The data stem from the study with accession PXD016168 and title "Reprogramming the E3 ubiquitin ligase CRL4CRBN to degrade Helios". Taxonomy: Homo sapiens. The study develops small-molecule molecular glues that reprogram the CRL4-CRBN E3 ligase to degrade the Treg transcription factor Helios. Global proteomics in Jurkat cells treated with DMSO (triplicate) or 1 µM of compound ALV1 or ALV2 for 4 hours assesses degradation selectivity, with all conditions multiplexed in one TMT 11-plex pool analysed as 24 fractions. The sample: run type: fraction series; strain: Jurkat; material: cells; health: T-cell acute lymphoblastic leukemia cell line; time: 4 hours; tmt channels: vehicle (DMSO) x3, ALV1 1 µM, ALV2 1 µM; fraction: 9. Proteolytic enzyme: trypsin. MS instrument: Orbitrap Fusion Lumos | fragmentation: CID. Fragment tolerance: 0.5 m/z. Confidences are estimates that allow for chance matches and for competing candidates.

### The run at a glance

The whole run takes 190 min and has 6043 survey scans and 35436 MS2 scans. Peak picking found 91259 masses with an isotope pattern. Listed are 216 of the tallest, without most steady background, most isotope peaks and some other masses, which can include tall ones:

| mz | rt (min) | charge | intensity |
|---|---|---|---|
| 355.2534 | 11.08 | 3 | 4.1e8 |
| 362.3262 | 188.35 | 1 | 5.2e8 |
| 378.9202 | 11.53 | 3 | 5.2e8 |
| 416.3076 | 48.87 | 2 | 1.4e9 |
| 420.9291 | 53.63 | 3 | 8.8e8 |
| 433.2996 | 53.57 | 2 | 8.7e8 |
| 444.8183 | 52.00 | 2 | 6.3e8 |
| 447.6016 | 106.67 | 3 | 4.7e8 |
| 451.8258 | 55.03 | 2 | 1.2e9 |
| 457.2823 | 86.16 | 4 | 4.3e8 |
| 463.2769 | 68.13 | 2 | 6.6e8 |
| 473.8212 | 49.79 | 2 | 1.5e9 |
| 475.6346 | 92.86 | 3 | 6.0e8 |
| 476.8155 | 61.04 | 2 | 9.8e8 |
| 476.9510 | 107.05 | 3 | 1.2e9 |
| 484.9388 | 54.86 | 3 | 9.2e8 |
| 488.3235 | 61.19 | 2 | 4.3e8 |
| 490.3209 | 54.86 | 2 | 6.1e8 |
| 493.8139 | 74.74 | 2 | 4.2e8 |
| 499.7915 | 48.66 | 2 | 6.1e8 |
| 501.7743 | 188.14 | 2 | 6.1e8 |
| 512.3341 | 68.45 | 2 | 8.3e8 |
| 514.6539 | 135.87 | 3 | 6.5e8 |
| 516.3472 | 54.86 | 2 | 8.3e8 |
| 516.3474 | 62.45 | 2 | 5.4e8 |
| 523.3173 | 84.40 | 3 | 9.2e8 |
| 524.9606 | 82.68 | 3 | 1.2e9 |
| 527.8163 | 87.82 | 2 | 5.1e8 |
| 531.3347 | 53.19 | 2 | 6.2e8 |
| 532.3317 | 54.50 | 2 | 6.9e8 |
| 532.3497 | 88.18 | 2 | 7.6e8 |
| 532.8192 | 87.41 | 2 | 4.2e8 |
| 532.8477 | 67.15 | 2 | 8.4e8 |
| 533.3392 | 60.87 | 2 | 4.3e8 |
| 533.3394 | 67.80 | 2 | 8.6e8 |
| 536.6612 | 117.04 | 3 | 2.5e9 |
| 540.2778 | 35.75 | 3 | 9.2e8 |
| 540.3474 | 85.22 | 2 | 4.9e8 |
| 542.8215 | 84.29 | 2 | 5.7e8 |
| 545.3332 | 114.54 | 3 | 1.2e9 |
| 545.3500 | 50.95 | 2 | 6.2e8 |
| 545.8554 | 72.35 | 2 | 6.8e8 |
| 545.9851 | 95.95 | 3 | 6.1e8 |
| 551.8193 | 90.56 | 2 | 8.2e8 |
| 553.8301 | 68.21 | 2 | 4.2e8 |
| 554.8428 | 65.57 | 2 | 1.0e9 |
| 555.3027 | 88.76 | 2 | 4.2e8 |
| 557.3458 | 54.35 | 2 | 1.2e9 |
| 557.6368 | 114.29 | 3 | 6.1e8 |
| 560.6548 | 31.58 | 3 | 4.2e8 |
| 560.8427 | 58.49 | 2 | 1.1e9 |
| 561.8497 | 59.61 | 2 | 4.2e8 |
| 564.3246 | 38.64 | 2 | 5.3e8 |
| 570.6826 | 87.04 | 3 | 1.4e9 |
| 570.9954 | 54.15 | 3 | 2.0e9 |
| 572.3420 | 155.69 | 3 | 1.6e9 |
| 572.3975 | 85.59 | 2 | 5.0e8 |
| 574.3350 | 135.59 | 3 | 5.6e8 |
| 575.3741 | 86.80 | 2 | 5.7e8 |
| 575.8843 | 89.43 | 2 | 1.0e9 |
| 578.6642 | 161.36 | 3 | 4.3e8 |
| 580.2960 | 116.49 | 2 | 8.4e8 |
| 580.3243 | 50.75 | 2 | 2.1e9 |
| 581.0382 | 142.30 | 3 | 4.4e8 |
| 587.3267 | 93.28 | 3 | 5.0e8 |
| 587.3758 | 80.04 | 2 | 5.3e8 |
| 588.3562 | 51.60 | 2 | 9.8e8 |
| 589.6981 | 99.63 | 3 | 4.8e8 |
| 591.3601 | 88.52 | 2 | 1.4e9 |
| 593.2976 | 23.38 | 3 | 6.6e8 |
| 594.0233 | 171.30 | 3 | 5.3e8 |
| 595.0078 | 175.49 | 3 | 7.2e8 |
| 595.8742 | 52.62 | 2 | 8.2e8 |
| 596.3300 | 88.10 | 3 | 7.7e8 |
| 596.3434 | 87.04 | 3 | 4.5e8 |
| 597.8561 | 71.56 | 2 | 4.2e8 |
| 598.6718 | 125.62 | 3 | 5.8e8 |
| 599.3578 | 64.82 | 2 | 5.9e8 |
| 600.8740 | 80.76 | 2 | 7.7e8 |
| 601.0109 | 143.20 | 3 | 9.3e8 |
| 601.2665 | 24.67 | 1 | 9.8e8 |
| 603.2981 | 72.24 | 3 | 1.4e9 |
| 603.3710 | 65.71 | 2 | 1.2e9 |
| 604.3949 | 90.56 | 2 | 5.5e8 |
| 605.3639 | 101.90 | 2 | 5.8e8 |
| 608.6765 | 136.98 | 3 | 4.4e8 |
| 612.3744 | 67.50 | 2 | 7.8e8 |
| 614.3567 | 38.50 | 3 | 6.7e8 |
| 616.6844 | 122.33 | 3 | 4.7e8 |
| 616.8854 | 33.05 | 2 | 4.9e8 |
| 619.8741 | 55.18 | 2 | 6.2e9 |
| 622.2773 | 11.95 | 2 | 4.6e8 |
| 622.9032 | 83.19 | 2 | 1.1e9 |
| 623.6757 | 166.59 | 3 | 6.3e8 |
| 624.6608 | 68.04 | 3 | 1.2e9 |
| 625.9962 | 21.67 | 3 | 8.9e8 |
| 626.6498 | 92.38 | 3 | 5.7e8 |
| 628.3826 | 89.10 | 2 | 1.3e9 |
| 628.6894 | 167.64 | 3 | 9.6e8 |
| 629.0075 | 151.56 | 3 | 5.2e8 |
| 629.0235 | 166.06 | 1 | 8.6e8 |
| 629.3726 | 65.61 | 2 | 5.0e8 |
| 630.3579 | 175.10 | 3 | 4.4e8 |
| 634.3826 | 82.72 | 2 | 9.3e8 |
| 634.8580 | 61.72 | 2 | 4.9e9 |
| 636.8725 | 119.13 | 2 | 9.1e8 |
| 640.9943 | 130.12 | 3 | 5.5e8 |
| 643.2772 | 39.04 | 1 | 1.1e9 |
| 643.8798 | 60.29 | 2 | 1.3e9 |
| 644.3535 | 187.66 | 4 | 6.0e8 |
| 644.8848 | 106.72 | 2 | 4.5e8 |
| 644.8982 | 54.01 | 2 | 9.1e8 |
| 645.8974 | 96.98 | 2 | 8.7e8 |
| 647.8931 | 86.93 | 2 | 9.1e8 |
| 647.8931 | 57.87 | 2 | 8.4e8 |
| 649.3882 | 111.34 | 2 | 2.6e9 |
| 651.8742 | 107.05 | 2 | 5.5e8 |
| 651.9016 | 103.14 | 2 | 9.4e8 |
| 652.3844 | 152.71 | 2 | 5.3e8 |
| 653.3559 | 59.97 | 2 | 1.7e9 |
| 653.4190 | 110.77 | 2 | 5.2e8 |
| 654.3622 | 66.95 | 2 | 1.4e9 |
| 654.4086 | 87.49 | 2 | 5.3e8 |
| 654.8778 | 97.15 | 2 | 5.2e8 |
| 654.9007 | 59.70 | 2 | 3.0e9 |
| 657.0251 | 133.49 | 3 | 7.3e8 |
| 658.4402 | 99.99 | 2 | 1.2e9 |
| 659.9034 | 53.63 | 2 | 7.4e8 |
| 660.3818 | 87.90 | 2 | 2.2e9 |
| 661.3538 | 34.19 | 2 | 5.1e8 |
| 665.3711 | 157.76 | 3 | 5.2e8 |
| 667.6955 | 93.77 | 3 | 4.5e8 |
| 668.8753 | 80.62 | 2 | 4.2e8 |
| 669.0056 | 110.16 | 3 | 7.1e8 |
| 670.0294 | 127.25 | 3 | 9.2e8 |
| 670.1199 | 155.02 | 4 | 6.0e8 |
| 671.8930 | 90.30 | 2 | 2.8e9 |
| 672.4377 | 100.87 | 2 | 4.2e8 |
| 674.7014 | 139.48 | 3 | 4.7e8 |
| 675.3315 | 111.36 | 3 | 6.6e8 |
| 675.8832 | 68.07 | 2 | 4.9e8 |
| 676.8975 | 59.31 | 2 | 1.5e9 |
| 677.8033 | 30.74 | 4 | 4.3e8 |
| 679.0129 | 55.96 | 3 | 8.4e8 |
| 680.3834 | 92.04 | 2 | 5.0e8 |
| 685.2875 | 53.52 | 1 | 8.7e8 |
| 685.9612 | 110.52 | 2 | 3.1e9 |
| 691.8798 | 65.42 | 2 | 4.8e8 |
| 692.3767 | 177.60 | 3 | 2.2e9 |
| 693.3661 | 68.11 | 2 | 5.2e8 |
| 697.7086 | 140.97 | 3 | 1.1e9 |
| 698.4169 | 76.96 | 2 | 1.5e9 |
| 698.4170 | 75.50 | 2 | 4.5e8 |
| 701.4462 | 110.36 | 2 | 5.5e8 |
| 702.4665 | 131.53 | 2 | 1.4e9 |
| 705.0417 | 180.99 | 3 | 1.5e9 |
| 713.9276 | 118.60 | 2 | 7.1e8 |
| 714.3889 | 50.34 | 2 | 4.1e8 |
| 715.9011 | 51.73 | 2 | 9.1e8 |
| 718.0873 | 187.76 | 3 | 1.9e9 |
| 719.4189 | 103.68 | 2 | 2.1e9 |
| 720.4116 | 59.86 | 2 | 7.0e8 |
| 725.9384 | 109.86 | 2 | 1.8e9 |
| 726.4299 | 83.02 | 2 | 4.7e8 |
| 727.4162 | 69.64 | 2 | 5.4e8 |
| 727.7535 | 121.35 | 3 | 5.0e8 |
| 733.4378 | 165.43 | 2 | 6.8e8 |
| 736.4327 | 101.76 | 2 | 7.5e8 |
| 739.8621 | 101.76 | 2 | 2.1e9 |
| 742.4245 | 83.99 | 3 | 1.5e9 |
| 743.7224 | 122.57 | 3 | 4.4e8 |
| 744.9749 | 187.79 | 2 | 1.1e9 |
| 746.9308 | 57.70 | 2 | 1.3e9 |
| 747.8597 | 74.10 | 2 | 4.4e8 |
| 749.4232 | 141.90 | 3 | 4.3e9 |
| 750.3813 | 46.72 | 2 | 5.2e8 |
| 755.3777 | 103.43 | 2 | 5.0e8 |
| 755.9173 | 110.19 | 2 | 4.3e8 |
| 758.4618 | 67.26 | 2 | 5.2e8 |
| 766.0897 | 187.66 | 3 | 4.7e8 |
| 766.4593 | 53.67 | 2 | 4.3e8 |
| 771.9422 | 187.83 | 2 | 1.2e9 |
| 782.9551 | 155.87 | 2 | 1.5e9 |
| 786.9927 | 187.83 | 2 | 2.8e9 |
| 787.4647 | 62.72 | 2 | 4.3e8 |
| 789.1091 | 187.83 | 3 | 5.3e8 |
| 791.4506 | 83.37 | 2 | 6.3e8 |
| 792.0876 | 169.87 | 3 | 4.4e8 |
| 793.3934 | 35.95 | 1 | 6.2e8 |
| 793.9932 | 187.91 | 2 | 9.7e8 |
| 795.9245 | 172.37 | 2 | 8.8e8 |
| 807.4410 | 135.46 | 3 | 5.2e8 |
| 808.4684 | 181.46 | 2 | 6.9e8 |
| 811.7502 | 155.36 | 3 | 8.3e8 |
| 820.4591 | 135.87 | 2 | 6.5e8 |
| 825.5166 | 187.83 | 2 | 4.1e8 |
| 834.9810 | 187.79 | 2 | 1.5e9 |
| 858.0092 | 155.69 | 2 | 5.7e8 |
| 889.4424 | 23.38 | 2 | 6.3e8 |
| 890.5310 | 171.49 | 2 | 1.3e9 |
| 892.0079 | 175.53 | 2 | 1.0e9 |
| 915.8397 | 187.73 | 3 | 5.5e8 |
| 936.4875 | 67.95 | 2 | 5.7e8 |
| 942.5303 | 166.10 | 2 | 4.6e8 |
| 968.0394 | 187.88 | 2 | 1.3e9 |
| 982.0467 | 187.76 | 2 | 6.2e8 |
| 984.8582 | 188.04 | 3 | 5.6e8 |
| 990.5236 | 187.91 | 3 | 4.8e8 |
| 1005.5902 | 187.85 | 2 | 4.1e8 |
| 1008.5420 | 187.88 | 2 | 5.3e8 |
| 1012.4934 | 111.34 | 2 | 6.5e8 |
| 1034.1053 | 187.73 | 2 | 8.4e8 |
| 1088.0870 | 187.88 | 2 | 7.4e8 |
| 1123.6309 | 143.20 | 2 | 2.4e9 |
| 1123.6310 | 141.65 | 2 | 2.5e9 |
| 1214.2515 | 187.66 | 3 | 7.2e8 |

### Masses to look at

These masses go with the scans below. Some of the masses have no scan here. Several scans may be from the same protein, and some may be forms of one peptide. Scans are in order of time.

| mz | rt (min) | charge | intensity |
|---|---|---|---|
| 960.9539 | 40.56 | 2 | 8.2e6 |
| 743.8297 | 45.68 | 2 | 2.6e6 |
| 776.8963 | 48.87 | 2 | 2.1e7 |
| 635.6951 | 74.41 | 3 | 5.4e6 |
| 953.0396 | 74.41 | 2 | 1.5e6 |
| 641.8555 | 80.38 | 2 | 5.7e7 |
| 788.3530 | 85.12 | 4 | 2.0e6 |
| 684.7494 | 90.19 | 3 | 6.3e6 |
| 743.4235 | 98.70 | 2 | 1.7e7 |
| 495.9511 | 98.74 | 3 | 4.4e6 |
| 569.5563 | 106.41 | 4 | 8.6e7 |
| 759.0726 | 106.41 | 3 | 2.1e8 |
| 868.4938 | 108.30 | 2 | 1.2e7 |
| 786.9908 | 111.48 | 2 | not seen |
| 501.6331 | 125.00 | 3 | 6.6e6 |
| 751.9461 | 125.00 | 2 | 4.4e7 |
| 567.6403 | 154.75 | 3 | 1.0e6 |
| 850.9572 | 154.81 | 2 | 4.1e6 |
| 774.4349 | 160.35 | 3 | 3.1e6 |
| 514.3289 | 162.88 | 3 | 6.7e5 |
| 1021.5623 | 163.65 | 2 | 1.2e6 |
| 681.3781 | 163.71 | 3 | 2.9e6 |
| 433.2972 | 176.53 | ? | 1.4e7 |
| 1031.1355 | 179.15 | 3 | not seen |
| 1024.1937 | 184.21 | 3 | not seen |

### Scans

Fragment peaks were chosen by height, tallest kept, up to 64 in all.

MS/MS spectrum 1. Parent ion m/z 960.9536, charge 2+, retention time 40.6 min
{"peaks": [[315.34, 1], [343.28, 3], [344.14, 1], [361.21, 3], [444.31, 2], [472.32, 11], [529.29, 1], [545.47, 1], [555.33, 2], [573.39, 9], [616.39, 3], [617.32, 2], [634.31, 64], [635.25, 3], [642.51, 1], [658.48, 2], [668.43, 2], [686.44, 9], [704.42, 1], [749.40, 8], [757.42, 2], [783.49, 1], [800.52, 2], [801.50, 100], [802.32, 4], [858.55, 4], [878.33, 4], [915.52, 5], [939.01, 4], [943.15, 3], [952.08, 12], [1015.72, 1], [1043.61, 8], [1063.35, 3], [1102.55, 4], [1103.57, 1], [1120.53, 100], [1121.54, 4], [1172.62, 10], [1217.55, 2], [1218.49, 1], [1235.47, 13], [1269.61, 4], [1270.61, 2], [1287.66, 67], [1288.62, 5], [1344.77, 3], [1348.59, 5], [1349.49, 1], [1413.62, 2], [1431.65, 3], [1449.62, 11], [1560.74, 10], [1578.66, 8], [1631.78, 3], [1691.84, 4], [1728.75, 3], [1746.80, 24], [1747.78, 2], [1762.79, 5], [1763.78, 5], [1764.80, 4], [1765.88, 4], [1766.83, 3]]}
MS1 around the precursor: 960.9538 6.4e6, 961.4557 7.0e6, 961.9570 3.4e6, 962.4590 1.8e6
Matched peaks:
361.21  y3
634.31  y6
749.40  y7
878.33  y8
1063.35  y10
1120.53  y11
1235.47  y12
1348.59  y13
1449.62  y14
1578.66  y15
343.28  b1
472.32  b2
573.39  b3
686.44  b4
801.50  b5
858.55  b6
915.52  b7
1043.61  b8
1172.62  b9
1287.66  b10
1344.77  b11
1560.74  b13
1631.78  b14
1746.80  b15
616.39  y6-H2O
1102.55  y11-H2O
555.33  b3-H2O
668.43  b4-H2O
783.49  b5-H2O
1269.61  b10-H2O
1728.75  b15-H2O
444.31  a2
658.48  a4
952.08  precursor-H2O(2+)
635.25  y6 iso1
802.32  b5 iso1
1103.57  y11-H2O iso1
1121.54  y11 iso1
1288.62  b10 iso1
1349.49  y13 iso1
1747.78  b15 iso1
ID: (tmt)-LETLDGGQEDGSEADR, probability 99%
Protein: Transient receptor potential cation channel subfamily V member 2 (TRPV2, Q9Y5S1)

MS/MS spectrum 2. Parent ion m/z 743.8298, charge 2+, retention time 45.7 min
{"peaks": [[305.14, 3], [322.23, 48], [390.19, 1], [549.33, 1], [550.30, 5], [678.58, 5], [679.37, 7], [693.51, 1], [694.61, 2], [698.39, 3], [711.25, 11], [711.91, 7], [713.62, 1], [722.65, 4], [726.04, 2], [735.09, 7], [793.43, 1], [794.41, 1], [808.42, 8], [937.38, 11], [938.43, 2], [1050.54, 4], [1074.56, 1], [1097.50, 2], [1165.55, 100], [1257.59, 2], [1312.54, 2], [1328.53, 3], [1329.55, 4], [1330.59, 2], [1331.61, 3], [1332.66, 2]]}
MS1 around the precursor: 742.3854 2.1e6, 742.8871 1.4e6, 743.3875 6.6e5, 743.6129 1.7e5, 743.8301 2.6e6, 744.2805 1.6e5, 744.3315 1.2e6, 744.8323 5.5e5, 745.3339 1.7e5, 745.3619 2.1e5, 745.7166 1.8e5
Matched peaks:
322.23  y2
1097.50  y8
390.19  b1
1050.54  b6
1165.55  b7
1312.54  b8
305.14  y2-NH3
937.38  b5 or y7
735.09  precursor-H2O(2+)
ID: (tmt)-C(cam)C(cam)EEELDFR, probability 99%
Protein: Beta-citrylglutamate synthase B (RIMKLB, Q9ULI2)

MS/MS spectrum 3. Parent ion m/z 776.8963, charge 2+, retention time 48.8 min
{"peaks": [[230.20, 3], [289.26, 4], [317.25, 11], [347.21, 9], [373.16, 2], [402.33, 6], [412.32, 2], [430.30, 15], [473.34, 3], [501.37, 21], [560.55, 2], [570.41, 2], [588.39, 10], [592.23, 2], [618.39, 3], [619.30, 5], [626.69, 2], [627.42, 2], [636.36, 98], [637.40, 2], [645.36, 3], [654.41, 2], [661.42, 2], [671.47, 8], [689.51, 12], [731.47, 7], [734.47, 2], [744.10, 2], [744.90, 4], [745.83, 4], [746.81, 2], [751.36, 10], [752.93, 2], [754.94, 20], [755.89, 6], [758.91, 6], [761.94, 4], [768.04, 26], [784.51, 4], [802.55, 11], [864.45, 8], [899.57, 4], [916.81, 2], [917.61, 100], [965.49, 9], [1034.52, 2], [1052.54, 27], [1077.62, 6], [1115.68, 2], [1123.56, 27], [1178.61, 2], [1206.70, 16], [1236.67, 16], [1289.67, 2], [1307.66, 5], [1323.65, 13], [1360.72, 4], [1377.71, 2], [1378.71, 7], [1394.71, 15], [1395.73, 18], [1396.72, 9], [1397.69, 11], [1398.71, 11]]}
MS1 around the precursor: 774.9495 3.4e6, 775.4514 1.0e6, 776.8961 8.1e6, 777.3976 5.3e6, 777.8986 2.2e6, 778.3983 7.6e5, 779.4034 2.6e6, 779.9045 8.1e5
Matched peaks:
347.21  y3
636.36  y5
751.36  y6
864.45  y7
965.49  y8
1052.54  y9
1123.56  y10
1236.67  y11
317.25  b1
430.30  b2
501.37  b3
588.39  b4
689.51  b5
802.55  b6
917.61  b7
1077.62  b8
1206.70  b9
1307.66  b10
1378.71  b11
618.39  y5-H2O
619.30  y5-NH3
734.47  y6-NH3
1034.52  y9-H2O
412.32  b2-H2O
570.41  b4-H2O
671.47  b5-H2O
784.51  b6-H2O
899.57  b7-H2O
1289.67  b10-H2O
1360.72  b11-H2O
289.26  a1
402.33  a2
473.34  a3
560.55  a4
661.42  a5
1178.61  a9
768.04  precursor-H2O(2+)
637.40  y5 iso1
ID: (tmt)-SLASTLDC(cam)ETAR, probability 99%
Protein: Spindle and kinetochore-associated protein 3 (SKA3, Q8IX90)

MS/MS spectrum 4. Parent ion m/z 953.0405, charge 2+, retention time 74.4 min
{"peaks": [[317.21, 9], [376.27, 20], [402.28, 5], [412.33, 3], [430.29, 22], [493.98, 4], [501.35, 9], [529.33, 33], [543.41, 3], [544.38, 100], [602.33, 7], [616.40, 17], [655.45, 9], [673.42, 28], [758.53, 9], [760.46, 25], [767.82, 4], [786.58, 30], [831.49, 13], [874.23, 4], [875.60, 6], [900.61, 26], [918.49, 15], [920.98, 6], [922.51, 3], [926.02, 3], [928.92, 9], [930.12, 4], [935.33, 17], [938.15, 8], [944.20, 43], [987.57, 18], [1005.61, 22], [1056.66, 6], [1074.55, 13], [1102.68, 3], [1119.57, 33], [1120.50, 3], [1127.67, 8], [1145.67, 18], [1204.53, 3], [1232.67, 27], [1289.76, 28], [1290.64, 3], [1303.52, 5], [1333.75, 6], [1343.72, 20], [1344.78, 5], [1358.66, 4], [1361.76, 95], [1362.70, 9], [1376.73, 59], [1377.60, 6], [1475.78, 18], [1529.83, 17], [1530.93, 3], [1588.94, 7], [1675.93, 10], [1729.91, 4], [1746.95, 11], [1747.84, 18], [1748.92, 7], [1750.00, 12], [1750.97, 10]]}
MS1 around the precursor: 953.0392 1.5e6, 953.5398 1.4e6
Matched peaks:
376.27  y1
544.38  y3
760.46  y5
831.49  y6
918.49  y7
1005.61  y8
1119.57  y9
1289.76  y11
1376.73  y12
1475.78  y13
1588.94  y14
317.21  b1
430.29  b2
529.33  b3
616.40  b4
786.58  b6
900.61  b7
987.57  b8
1074.55  b9
1145.67  b10
1361.76  b12
1529.83  b14
1102.68  y9-NH3
1358.66  y12-H2O
412.33  b2-H2O
1056.66  b9-H2O
1127.67  b10-H2O
1343.72  b12-H2O
402.28  a2
501.35  a3
758.53  a6
1333.75  a12
655.45  b5-H2O or y4-H2O
673.42  y4 or b5
1232.67  y10 or b11
944.20  precursor-H2O(2+)
1120.50  y9 iso1
1290.64  y11 iso1
1362.70  b12 iso1
1377.60  y12 iso1
1530.93  b14 iso1
ID: (tmt)-SLVSGLNSSASEPAK(tmt), probability 99%
Protein: N(6)-adenosine-methyltransferase catalytic subunit METTL3 (METTL3, Q86U44)

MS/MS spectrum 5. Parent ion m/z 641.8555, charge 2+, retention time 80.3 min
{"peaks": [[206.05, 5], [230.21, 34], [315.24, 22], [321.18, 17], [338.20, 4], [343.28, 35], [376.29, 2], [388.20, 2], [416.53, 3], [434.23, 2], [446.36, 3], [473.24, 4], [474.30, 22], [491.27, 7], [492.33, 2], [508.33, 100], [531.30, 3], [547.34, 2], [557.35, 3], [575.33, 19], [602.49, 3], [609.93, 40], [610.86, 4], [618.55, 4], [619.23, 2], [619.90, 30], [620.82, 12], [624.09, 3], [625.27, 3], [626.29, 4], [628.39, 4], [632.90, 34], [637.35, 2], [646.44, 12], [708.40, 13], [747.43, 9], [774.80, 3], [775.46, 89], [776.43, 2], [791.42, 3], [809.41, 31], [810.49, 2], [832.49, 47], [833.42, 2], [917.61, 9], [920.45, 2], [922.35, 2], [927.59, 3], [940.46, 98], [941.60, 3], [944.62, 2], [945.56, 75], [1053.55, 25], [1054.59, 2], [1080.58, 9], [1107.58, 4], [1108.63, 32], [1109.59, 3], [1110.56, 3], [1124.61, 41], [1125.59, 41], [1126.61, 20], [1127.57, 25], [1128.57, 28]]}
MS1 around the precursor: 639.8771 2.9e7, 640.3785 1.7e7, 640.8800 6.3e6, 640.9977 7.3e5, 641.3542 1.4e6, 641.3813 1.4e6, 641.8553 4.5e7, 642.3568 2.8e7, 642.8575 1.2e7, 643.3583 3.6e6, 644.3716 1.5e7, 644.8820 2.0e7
Matched peaks:
338.20  y2
508.33  y4
637.35  y5
708.40  y6
809.41  y7
940.46  y8
343.28  b1
474.30  b2
575.33  b3
646.44  b4
775.46  b5
832.49  b6
945.56  b7
1108.63  b8
321.18  y2-NH3
434.23  y3-NH3
491.27  y4-NH3
791.42  y7-H2O
557.35  b3-H2O
628.39  b4-H2O
927.59  b7-H2O
315.24  a1
446.36  a2
547.34  a3
747.43  a5
917.61  a7
1080.58  a8
632.90  precursor-H2O(2+)
492.33  y4-NH3 iso1
776.43  b5 iso1
810.49  y7 iso1
833.42  b6 iso1
941.60  y8 iso1
1109.59  b8 iso1
ID: (tmt)-IMTAEGLYR, probability 99%
Protein: Proto-oncogene vav (VAV1, P15498)

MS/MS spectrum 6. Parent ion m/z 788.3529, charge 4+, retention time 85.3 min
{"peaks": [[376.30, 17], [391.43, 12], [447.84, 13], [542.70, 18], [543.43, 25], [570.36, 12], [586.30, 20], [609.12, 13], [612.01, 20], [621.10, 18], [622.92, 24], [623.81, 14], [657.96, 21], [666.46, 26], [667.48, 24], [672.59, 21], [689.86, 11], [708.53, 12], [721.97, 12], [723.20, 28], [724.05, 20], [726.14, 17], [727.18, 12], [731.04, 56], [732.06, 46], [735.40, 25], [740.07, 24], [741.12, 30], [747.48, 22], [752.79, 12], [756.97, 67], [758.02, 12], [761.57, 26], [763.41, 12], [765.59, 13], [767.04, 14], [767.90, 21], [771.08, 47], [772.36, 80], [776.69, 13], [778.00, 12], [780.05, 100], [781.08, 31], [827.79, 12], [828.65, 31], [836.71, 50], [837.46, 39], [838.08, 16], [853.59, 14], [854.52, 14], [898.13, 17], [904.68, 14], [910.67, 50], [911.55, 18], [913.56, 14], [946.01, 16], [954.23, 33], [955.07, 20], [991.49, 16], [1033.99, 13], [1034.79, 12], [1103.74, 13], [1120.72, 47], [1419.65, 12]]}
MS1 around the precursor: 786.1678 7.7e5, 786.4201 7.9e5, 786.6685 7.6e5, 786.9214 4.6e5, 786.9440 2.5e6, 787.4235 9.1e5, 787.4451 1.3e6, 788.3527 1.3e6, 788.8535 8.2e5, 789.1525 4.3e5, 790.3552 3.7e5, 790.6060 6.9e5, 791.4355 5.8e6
Matched peaks:
376.30  y1
672.59  y8(2+)
780.05  y10(2+)
836.71  y11(2+)
542.70  b8(2+)
622.92  b9(2+)
666.46  b10(2+)
740.07  b11(2+)
853.59  b13(2+)
735.40  y4-NH3
731.04  b11-H2O(2+)
ID: (tmt)-HTDESLGDC(cam)SFLNTC(cam)FHM(ox)DTC(cam)K(tmt) via the M+1 peak, probability 90%; or (tmt)-HTDESLGDC(cam)SFLN(deam)TC(cam)FHM(ox)DTC(cam)K(tmt), probability 5%
The 1 Da shift has two readings: isotope or deamidation.
Protein: N(6)-adenosine-methyltransferase catalytic subunit METTL3 (METTL3, Q86U44)

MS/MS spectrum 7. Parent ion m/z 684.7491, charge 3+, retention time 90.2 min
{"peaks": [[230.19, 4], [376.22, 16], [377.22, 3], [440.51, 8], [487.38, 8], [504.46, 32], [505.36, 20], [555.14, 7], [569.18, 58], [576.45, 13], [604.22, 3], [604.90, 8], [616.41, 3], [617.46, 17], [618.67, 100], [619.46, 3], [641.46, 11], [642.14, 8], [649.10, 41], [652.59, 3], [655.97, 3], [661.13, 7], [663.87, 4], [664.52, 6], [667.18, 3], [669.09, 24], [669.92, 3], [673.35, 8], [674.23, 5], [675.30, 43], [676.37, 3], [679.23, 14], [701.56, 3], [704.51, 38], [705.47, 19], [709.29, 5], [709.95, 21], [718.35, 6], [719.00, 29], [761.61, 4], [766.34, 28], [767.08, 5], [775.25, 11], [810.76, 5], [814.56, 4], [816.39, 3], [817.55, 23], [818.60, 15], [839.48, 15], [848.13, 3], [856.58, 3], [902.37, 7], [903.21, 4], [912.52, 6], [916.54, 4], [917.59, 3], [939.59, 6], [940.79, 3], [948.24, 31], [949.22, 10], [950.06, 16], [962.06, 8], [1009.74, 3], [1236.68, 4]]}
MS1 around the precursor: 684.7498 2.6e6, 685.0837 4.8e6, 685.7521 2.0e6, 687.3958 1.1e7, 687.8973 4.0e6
Matched peaks:
376.22  y1
504.46  y2
617.46  y3
704.51  y4
817.55  y5
916.54  y6
569.18  b5(2+)
618.67  b6(2+)
675.30  b7(2+)
775.25  b9(2+)
839.48  b10(2+)
487.38  y2-NH3
377.22  y1 iso1
705.47  y4 iso1
818.60  y5 iso1
ID: (tmt)-K(tmt)YEEQVLSLQK(tmt), probability 99%
Protein: Centrosomal protein of 152 kDa (CEP152, O94986)

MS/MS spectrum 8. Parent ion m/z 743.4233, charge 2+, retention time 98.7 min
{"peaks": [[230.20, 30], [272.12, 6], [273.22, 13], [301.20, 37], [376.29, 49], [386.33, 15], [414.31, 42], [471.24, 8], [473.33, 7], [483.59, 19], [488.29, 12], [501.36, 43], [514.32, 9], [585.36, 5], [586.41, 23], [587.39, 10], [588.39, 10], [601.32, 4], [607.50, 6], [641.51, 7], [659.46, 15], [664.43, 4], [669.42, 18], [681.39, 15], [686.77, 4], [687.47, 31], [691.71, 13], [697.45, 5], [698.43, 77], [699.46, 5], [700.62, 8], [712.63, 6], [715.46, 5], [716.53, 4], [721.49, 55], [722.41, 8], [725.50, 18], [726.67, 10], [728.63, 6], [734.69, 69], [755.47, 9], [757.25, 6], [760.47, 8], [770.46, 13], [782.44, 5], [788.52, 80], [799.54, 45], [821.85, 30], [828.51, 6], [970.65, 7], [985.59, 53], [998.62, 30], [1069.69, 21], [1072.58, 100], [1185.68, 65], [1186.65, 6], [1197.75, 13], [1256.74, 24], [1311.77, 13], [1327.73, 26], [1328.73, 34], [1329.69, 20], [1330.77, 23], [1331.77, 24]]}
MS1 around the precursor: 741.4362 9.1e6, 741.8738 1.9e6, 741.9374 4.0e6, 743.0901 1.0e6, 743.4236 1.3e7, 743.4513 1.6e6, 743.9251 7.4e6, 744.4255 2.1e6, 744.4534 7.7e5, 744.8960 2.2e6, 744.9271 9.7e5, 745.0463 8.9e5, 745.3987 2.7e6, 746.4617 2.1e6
Matched peaks:
488.29  y4
601.32  y5
698.43  y6
799.54  y7
985.59  y8
1072.58  y9
1185.68  y10
414.31  b2
501.36  b3
687.47  b4
788.52  b5
998.62  b7
1069.69  b8
1197.75  b9
1311.77  b10
272.12  y2-NH3
471.24  y4-NH3
681.39  y6-NH3
782.44  y7-NH3
669.42  b4-H2O
770.46  b5-H2O
273.22  a1
386.33  a2
473.33  a3
659.46  a4
760.47  a5
970.65  a7
301.20  b1 or y5(2+)
734.69  precursor-H2O(2+)
699.46  y6 iso1
1186.65  y10 iso1
ID: (tmt)-ALSWTPIAQNR, probability 99%
Protein: Proto-oncogene vav (VAV1, P15498)

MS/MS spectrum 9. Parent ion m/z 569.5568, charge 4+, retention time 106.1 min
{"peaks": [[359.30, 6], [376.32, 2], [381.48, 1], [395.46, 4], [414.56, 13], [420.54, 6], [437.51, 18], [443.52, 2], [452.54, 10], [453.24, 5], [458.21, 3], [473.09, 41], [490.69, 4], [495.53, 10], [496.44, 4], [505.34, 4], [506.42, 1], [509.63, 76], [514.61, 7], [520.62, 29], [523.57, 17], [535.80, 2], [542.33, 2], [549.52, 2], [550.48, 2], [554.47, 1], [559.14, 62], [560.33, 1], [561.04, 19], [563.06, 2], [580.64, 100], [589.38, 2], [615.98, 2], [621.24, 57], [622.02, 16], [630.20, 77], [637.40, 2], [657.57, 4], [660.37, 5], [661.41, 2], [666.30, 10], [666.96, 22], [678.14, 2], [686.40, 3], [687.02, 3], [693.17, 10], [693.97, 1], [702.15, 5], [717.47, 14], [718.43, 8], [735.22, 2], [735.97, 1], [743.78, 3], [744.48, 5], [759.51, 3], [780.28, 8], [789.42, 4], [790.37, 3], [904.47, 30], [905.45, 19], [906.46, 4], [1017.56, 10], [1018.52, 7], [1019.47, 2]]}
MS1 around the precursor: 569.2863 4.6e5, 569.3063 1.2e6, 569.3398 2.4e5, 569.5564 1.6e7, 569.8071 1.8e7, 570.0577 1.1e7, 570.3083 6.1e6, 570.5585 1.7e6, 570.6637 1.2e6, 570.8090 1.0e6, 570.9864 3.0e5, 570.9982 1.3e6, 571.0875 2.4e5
Matched peaks:
376.32  y1
505.34  y2
717.47  y4
437.51  y5(2+)
473.09  y6(2+)
523.57  y7(2+)
580.64  y8(2+)
630.20  y9(2+)
686.40  y10(2+)
589.38  b3
660.37  b4
789.42  b5
904.47  b6
1017.56  b7
509.63  b7(2+)
559.14  b8(2+)
615.98  b9(2+)
666.30  b10(2+)
780.28  b12(2+)
693.17  b11-H2O(2+)
506.42  y2 iso1
661.41  b4 iso1
718.43  y4 iso1
905.45  b6 iso1
1018.52  b7 iso1
ID: (tmt)-MLDAEDIVNTARPDEK(tmt), probability 99%
Protein: Alpha-actinin-4 (ACTN4, O43707)

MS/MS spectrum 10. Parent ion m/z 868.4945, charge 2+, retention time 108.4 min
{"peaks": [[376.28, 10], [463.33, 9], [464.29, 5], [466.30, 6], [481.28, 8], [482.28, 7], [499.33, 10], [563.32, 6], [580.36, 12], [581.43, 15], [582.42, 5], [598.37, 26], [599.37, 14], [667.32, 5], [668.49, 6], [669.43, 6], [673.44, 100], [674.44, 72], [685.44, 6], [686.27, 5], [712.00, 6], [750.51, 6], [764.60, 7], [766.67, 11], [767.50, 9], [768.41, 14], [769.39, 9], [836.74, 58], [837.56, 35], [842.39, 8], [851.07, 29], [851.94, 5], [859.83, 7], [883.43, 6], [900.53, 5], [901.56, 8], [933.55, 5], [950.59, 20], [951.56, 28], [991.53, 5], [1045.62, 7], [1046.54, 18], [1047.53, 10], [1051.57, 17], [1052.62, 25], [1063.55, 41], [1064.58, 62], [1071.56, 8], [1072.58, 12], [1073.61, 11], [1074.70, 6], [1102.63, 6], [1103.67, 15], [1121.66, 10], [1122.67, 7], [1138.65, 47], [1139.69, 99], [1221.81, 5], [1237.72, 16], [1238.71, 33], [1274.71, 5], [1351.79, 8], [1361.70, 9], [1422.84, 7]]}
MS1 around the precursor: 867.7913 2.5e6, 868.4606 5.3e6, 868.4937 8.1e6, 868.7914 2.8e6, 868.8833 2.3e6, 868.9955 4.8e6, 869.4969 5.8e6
Matched peaks:
376.28  y1
463.33  y2
673.44  y4
950.59  y6
1051.57  y7
1138.65  y8
1237.72  y9
499.33  b5
598.37  b6
685.44  b7
900.53  b9
1063.55  b10
933.55  y6-NH3
1121.66  y8-NH3
481.28  b5-H2O
580.36  b6-H2O
581.43  b6-NH3
667.32  b7-H2O
668.49  b7-NH3
768.41  b8-H2O
883.43  b9-NH3
1045.62  b10-H2O
1046.54  b10-NH3
582.42  b6-NH3 iso1
1047.53  b10-NH3 iso1
1122.67  y8-NH3 iso1
ID: NSIALVSTNYPLSK(tmt), probability 99%
Protein: Spindle and kinetochore-associated protein 3 (SKA3, Q8IX90)

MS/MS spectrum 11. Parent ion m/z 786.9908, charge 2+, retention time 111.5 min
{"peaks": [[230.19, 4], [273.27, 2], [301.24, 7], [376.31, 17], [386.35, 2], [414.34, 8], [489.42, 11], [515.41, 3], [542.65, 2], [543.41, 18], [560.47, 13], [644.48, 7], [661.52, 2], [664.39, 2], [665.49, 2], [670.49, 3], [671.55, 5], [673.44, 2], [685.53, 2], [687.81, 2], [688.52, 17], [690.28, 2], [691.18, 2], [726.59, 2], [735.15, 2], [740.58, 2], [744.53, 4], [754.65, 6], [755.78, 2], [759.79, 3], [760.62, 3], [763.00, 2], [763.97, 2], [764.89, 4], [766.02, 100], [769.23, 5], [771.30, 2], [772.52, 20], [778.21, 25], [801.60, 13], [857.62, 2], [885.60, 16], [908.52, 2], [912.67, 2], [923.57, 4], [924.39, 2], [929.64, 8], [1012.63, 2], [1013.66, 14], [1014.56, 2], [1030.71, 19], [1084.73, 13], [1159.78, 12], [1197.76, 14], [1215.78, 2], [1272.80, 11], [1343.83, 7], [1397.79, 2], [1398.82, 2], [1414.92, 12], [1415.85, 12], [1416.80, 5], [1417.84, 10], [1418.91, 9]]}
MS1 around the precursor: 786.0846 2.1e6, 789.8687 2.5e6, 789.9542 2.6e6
Matched peaks:
376.31  y1
489.42  y2
560.47  y3
688.52  y4
801.60  y5
929.64  y6
1030.71  y7
1159.78  y8
1272.80  y9
301.24  b1
414.34  b2
543.41  b3
644.48  b4
772.52  b5
885.60  b6
1013.66  b7
1084.73  b8
1197.76  b9
670.49  y4-H2O
671.55  y4-NH3
912.67  y6-NH3
273.27  a1
386.35  a2
515.41  a3
744.53  a5
778.21  precursor-H2O(2+)
1014.56  b7 iso1
ID: (tmt)-ALETQIQALK(tmt), probability 99%
Protein: Centrosomal protein of 152 kDa (CEP152, O94986)

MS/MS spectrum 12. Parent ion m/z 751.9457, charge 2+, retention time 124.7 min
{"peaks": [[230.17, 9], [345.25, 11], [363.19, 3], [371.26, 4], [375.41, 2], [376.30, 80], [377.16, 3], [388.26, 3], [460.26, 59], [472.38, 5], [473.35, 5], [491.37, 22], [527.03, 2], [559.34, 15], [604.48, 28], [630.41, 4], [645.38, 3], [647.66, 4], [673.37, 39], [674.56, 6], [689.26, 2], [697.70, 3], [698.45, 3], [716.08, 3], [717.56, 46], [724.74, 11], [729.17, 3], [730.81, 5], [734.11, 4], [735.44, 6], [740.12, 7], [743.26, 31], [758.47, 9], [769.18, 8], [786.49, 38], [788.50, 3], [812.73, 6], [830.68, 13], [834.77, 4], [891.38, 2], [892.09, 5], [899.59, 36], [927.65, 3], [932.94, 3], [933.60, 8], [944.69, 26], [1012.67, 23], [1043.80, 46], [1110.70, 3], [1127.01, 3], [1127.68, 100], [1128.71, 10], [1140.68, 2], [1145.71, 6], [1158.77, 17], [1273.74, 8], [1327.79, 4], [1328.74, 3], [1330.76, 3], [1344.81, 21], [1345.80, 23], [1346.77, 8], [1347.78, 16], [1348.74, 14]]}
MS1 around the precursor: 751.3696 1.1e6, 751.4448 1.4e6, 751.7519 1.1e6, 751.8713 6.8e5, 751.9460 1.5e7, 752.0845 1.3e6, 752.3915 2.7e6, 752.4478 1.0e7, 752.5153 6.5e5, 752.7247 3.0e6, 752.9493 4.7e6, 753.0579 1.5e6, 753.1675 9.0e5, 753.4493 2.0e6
Matched peaks:
376.30  y1
491.37  y2
604.48  y3
717.56  y4
830.68  y5
944.69  y6
1043.80  y7
1158.77  y8
345.25  b1
460.26  b2
559.34  b3
673.37  b4
786.49  b5
899.59  b6
1012.67  b7
1127.68  b8
812.73  y5-H2O
927.65  y6-NH3
1140.68  y8-H2O
1110.70  b8-NH3
645.38  a4
758.47  a5
743.26  precursor-H2O(2+)
377.16  y1 iso1
674.56  b4 iso1
1128.71  b8 iso1
ID: (tmt)-DDVNILLDK(tmt), probability 99%
Protein: Spindle and kinetochore-associated protein 3 (SKA3, Q8IX90)

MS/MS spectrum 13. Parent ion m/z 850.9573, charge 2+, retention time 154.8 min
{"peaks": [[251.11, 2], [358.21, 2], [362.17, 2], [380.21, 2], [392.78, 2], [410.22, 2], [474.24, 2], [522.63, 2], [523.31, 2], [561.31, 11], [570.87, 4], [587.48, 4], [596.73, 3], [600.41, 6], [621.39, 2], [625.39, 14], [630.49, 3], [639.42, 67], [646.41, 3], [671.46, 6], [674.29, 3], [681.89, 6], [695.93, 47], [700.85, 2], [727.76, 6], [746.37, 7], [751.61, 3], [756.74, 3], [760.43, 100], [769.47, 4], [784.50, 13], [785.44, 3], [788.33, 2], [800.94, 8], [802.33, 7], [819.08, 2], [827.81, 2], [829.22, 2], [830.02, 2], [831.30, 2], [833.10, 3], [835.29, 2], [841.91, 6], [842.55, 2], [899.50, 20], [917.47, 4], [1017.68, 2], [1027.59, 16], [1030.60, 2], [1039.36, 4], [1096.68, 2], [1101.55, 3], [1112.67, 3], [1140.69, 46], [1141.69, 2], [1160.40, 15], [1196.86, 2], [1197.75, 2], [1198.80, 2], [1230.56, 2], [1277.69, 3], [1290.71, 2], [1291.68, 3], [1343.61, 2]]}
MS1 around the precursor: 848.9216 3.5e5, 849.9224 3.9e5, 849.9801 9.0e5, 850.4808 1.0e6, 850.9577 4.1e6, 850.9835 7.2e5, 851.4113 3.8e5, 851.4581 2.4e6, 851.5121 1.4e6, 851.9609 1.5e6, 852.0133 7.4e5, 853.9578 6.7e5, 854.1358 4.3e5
Matched peaks:
561.31  y4
674.29  y5
802.33  y6
917.47  y7
1101.55  y9
600.41  b3
671.46  b4
784.50  b5
899.50  b6
1027.59  b7
1140.69  b8
1277.69  b9
639.42  b9(2+)
695.93  b10(2+)
760.43  b11(2+)
1112.67  a8
1141.69  b8 iso1
ID: (tmt)-QLEAIDQLHLEY, probability 99%
Protein: Alpha-actinin-4 (ACTN4, O43707)

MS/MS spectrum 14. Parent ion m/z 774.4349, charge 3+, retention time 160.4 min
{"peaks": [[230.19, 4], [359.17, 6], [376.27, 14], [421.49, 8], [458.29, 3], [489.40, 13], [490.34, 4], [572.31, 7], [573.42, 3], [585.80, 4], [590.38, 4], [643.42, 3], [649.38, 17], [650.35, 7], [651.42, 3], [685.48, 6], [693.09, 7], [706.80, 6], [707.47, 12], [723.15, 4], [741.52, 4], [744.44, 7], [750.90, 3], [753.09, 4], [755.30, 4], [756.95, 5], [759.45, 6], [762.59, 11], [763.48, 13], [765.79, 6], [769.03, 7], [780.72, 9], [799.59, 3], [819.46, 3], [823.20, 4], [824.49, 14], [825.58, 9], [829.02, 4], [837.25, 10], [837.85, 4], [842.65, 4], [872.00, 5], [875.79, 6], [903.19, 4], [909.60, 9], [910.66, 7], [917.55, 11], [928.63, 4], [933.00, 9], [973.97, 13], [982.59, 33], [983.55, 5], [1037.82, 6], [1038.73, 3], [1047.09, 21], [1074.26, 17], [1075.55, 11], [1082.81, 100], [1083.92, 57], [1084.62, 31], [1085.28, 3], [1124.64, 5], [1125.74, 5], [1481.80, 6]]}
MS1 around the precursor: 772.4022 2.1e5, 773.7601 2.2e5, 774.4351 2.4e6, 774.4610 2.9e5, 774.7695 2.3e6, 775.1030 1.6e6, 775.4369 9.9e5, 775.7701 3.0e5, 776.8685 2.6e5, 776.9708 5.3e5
Matched peaks:
376.27  y1
489.40  y2
649.38  y3
762.59  y4
909.60  y5
1124.64  y7
875.79  y12(2+)
933.00  y13(2+)
359.17  b1
458.29  b2
572.31  b3
685.48  b4
421.49  b5(2+)
780.72  b11(2+)
837.25  b12(2+)
973.97  b14(2+)
744.44  y4-H2O
824.49  b5-NH3
590.38  b8-H2O(2+)
490.34  y2 iso1
573.42  b3 iso1
650.35  y3 iso1
825.58  b5-NH3 iso1
ID: (tmt)-EVNLRPQMSQFLC(cam)LK(tmt), probability 99%
Protein: Proto-oncogene vav (VAV1, P15498)

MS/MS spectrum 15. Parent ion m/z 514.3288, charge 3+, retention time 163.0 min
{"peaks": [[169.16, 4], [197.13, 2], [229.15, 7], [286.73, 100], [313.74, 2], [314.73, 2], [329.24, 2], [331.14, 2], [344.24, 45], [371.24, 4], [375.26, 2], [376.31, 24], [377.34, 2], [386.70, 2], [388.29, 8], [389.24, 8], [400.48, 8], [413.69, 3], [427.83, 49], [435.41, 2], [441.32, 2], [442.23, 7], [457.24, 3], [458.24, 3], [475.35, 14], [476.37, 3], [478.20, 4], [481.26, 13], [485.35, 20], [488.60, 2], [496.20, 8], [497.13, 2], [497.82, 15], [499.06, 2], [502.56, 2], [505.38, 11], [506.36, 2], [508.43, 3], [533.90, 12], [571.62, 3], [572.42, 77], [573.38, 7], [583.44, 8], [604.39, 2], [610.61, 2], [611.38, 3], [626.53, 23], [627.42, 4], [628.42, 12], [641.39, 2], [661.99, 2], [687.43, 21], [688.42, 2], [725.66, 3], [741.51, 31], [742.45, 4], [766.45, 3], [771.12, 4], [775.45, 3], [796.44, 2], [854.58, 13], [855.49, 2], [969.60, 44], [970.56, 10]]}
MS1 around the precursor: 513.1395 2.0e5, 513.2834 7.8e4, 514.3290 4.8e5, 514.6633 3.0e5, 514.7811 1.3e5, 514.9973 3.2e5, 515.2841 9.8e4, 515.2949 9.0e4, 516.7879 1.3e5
Matched peaks:
376.31  y1
475.35  y2
572.42  y3
286.73  y3(2+)
687.43  y4
344.24  y4(2+)
329.24  b1
442.23  b2
626.53  b4
741.51  b5
371.24  b5(2+)
854.58  b6
427.83  b6(2+)
969.60  b7
533.90  b8(2+)
583.44  b9(2+)
485.35  a3 or b7(2+)
377.34  y1 iso1
573.38  y3 iso1
627.42  b4 iso1
688.42  y4 iso1
742.45  b5 iso1
855.49  b6 iso1
970.56  b7 iso1
ID: (tmt)-VIAIDIDPVK(tmt), probability 99%
Protein: Trimethylguanosine synthase (TGS1, Q96RS0)

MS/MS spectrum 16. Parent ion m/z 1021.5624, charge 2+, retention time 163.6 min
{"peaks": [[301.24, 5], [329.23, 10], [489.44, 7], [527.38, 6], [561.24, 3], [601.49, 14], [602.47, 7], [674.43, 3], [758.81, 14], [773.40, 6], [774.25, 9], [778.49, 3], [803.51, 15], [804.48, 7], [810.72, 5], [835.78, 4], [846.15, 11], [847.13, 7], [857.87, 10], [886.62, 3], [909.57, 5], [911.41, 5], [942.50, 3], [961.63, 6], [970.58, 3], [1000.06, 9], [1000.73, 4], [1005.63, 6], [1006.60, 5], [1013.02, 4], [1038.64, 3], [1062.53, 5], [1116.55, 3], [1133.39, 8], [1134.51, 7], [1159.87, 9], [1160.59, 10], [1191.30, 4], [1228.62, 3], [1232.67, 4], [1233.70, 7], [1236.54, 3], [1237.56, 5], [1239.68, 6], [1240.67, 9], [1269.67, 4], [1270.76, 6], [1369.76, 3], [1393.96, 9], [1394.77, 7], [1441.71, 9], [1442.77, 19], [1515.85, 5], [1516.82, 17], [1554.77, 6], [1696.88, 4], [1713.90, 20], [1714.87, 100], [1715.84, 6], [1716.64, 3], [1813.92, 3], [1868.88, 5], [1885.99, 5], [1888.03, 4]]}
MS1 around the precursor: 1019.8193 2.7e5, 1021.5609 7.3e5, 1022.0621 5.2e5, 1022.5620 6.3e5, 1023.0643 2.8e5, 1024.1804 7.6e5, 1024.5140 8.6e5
Matched peaks:
601.49  y5
803.51  y7
1005.63  y9
1133.39  y10
1232.67  y11
1515.85  y13
758.81  y13(2+)
1713.90  y15
857.87  y15(2+)
329.23  b1
527.38  b3
909.57  b6
1239.68  b9
1441.71  b11
1554.77  b12
1116.55  y10-NH3
1696.88  y15-NH3
301.24  a1
804.48  y7 iso1
1006.60  y9 iso1
1134.51  y10 iso1
ID: (tmt)-VPTPWVQSDSDITVLR, probability 99%
Protein: Beta-citrylglutamate synthase B (RIMKLB, Q9ULI2)

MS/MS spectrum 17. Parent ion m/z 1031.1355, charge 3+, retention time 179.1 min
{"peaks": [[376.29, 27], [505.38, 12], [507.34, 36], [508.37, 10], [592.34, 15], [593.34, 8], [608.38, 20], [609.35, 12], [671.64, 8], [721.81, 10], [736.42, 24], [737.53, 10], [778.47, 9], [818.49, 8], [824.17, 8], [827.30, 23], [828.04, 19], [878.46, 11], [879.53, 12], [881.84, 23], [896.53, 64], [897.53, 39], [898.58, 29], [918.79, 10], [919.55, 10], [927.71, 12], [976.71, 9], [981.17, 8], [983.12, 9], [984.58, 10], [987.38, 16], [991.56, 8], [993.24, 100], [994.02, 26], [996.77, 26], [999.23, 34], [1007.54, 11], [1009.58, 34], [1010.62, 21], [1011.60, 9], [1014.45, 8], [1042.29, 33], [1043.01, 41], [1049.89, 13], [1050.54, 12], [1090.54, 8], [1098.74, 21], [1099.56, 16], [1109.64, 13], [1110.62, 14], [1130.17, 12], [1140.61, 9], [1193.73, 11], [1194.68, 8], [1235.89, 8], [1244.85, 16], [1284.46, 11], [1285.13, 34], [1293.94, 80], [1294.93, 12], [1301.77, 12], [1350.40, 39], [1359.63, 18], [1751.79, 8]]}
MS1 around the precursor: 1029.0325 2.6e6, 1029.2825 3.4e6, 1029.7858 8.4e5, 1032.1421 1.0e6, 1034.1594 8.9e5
Matched peaks:
376.29  y1
507.34  y2
608.38  y3
736.42  y4
896.53  y5
1009.58  y6
1140.61  y7
671.64  y9(2+)
1130.17  y16(2+)
1293.94  y20(2+)
592.34  b3
1109.64  b8
976.71  b15(2+)
1042.29  b16(2+)
1098.74  b17(2+)
878.46  y5-H2O
879.53  y5-NH3
991.56  y6-H2O
983.12  y14-H2O(2+)
1285.13  y20-H2O(2+)
927.71  b15-H3PO4(2+)
993.24  b16-H3PO4(2+)
1193.73  b19-H3PO4(2+)
505.38  b2 or y6(2+)
508.37  y2 iso1
593.34  b3 iso1
737.53  y4 iso1
897.53  y5 iso1
1010.62  y6 iso1
ID: (tmt)-QFSPSGYLS(ph)DTEESNMIC(cam)QTMK(tmt), probability 40%; or (tmt)-QFSPSGYLSDTEES(ph)NMIC(cam)QTMK(tmt), probability 30%; or (tmt)-QFSPSGYLSDT(ph)EESNMIC(cam)QTMK(tmt), probability 20%
Same sequence; the site is what is uncertain.
Protein: Centrosomal protein of 152 kDa (CEP152, O94986)

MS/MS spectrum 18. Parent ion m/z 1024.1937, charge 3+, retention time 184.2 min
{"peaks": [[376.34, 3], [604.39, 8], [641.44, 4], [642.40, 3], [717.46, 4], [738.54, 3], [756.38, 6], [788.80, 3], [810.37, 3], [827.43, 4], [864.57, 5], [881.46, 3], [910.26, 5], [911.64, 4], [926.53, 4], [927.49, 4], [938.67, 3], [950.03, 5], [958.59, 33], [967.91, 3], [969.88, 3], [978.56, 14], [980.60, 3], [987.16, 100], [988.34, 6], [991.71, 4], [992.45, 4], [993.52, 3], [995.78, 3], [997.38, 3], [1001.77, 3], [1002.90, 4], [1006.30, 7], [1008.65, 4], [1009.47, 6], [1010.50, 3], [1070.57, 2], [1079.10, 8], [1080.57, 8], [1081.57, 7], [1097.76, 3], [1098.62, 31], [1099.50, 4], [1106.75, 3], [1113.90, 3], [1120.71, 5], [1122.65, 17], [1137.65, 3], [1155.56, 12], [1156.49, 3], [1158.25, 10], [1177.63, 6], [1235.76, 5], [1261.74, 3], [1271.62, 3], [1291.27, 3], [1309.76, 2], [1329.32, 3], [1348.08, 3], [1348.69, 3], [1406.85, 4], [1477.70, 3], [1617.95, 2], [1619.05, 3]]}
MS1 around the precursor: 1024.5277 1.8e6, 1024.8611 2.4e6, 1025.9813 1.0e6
Matched peaks:
376.34  y1
604.39  y3
717.46  y4
864.57  y5
978.56  y6
1106.75  y7
1235.76  y8
881.46  y13(2+)
958.59  y15(2+)
987.16  y16(2+)
1079.10  y18(2+)
1122.65  y19(2+)
1158.25  y20(2+)
1271.62  y22(2+)
1329.32  y23(2+)
756.38  b7
827.43  b8
1098.62  b11
1155.56  b12
1309.76  b14
1177.63  b23(2+)
1291.27  b25(2+)
810.37  b8-NH3
1009.47  b10-H2O
1080.57  b11-H2O
1137.65  b12-H2O
1099.50  b11 iso1
1156.49  b12 iso1
ID: NADIDQVASLAGPGGQVEIEQNFLNNK(tmt), probability 99%
Protein: Trimethylguanosine synthase (TGS1, Q96RS0)

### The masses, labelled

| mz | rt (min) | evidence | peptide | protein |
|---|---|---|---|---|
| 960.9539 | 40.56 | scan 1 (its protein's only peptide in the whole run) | (tmt)-LETLDGGQEDGSEADR | TRPV2 (rests on one peptide) |
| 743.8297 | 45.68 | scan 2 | (tmt)-C(cam)C(cam)EEELDFR | RIMKLB |
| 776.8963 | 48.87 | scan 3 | (tmt)-SLASTLDC(cam)ETAR | SKA3 |
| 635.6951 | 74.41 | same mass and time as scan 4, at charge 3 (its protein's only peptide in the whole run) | (tmt)-SLVSGLNSSASEPAK(tmt) | METTL3 (rests on one peptide) |
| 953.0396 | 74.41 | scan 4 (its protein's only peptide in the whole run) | (tmt)-SLVSGLNSSASEPAK(tmt) | METTL3 (rests on one peptide) |
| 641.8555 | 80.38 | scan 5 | (tmt)-IMTAEGLYR | VAV1 |
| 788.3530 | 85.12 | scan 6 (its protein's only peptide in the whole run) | (tmt)-HTDESLGDC(cam)SFLNTC(cam)FHM(ox)DTC(cam)K(tmt) via the M+1 peak | METTL3 (rests on one peptide) |
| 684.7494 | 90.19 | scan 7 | (tmt)-K(tmt)YEEQVLSLQK(tmt) | CEP152 |
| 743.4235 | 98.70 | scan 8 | (tmt)-ALSWTPIAQNR | VAV1 |
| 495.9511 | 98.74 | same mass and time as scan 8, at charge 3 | (tmt)-ALSWTPIAQNR | VAV1 |
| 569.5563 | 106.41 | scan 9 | (tmt)-MLDAEDIVNTARPDEK(tmt) | ACTN4 |
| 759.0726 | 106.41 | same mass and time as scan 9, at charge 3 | (tmt)-MLDAEDIVNTARPDEK(tmt) | ACTN4 |
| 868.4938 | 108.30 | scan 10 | NSIALVSTNYPLSK(tmt) | SKA3 |
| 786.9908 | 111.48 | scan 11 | (tmt)-ALETQIQALK(tmt) | CEP152 |
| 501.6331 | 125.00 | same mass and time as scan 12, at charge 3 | (tmt)-DDVNILLDK(tmt) | SKA3 |
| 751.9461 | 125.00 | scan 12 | (tmt)-DDVNILLDK(tmt) | SKA3 |
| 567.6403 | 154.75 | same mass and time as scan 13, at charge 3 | (tmt)-QLEAIDQLHLEY | ACTN4 |
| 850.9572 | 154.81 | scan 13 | (tmt)-QLEAIDQLHLEY | ACTN4 |
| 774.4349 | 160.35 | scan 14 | (tmt)-EVNLRPQMSQFLC(cam)LK(tmt) | VAV1 |
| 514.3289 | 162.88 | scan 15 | (tmt)-VIAIDIDPVK(tmt) | TGS1 |
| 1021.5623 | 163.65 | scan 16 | (tmt)-VPTPWVQSDSDITVLR | RIMKLB |
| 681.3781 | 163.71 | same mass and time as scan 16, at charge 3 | (tmt)-VPTPWVQSDSDITVLR | RIMKLB |
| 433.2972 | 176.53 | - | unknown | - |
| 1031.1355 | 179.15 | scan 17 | (tmt)-QFSPSGYLS(ph)DTEESNMIC(cam)QTMK(tmt) (site uncertain) | CEP152 |
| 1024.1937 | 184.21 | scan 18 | NADIDQVASLAGPGGQVEIEQNFLNNK(tmt) | TGS1 |

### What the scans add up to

- Scans 2 and 16: 2 peptides of Beta-citrylglutamate synthase B (RIMKLB, Q9ULI2). These scans cover residues 34-42 and 78-93 of its 386 residues.
- Scans 3, 10 and 12: 3 peptides of Spindle and kinetochore-associated protein 3 (SKA3, Q8IX90). These scans cover residues 13-24, 56-64 and 301-314 of its 412 residues.
- Scans 4 and 6: 2 peptides of N(6)-adenosine-methyltransferase catalytic subunit METTL3 (METTL3, Q86U44). These scans cover residues 193-207 and 306-327 of its 580 residues.
- Scans 5, 8 and 14: 3 peptides of Proto-oncogene vav (VAV1, P15498). These scans cover residues 59-73, 114-124 and 720-728 of its 845 residues.
- Scans 7, 11 and 17: 3 peptides of Centrosomal protein of 152 kDa (CEP152, O94986). These scans cover residues 310-319, 369-379 and 1610-1631 of its 1710 residues.
- Scans 9 and 13: 2 peptides of Alpha-actinin-4 (ACTN4, O43707). These scans cover residues 240-255 and 522-533 of its 911 residues.
- Scans 15 and 18: 2 peptides of Trimethylguanosine synthase (TGS1, Q96RS0). These scans cover residues 715-724 and 808-834 of its 853 residues.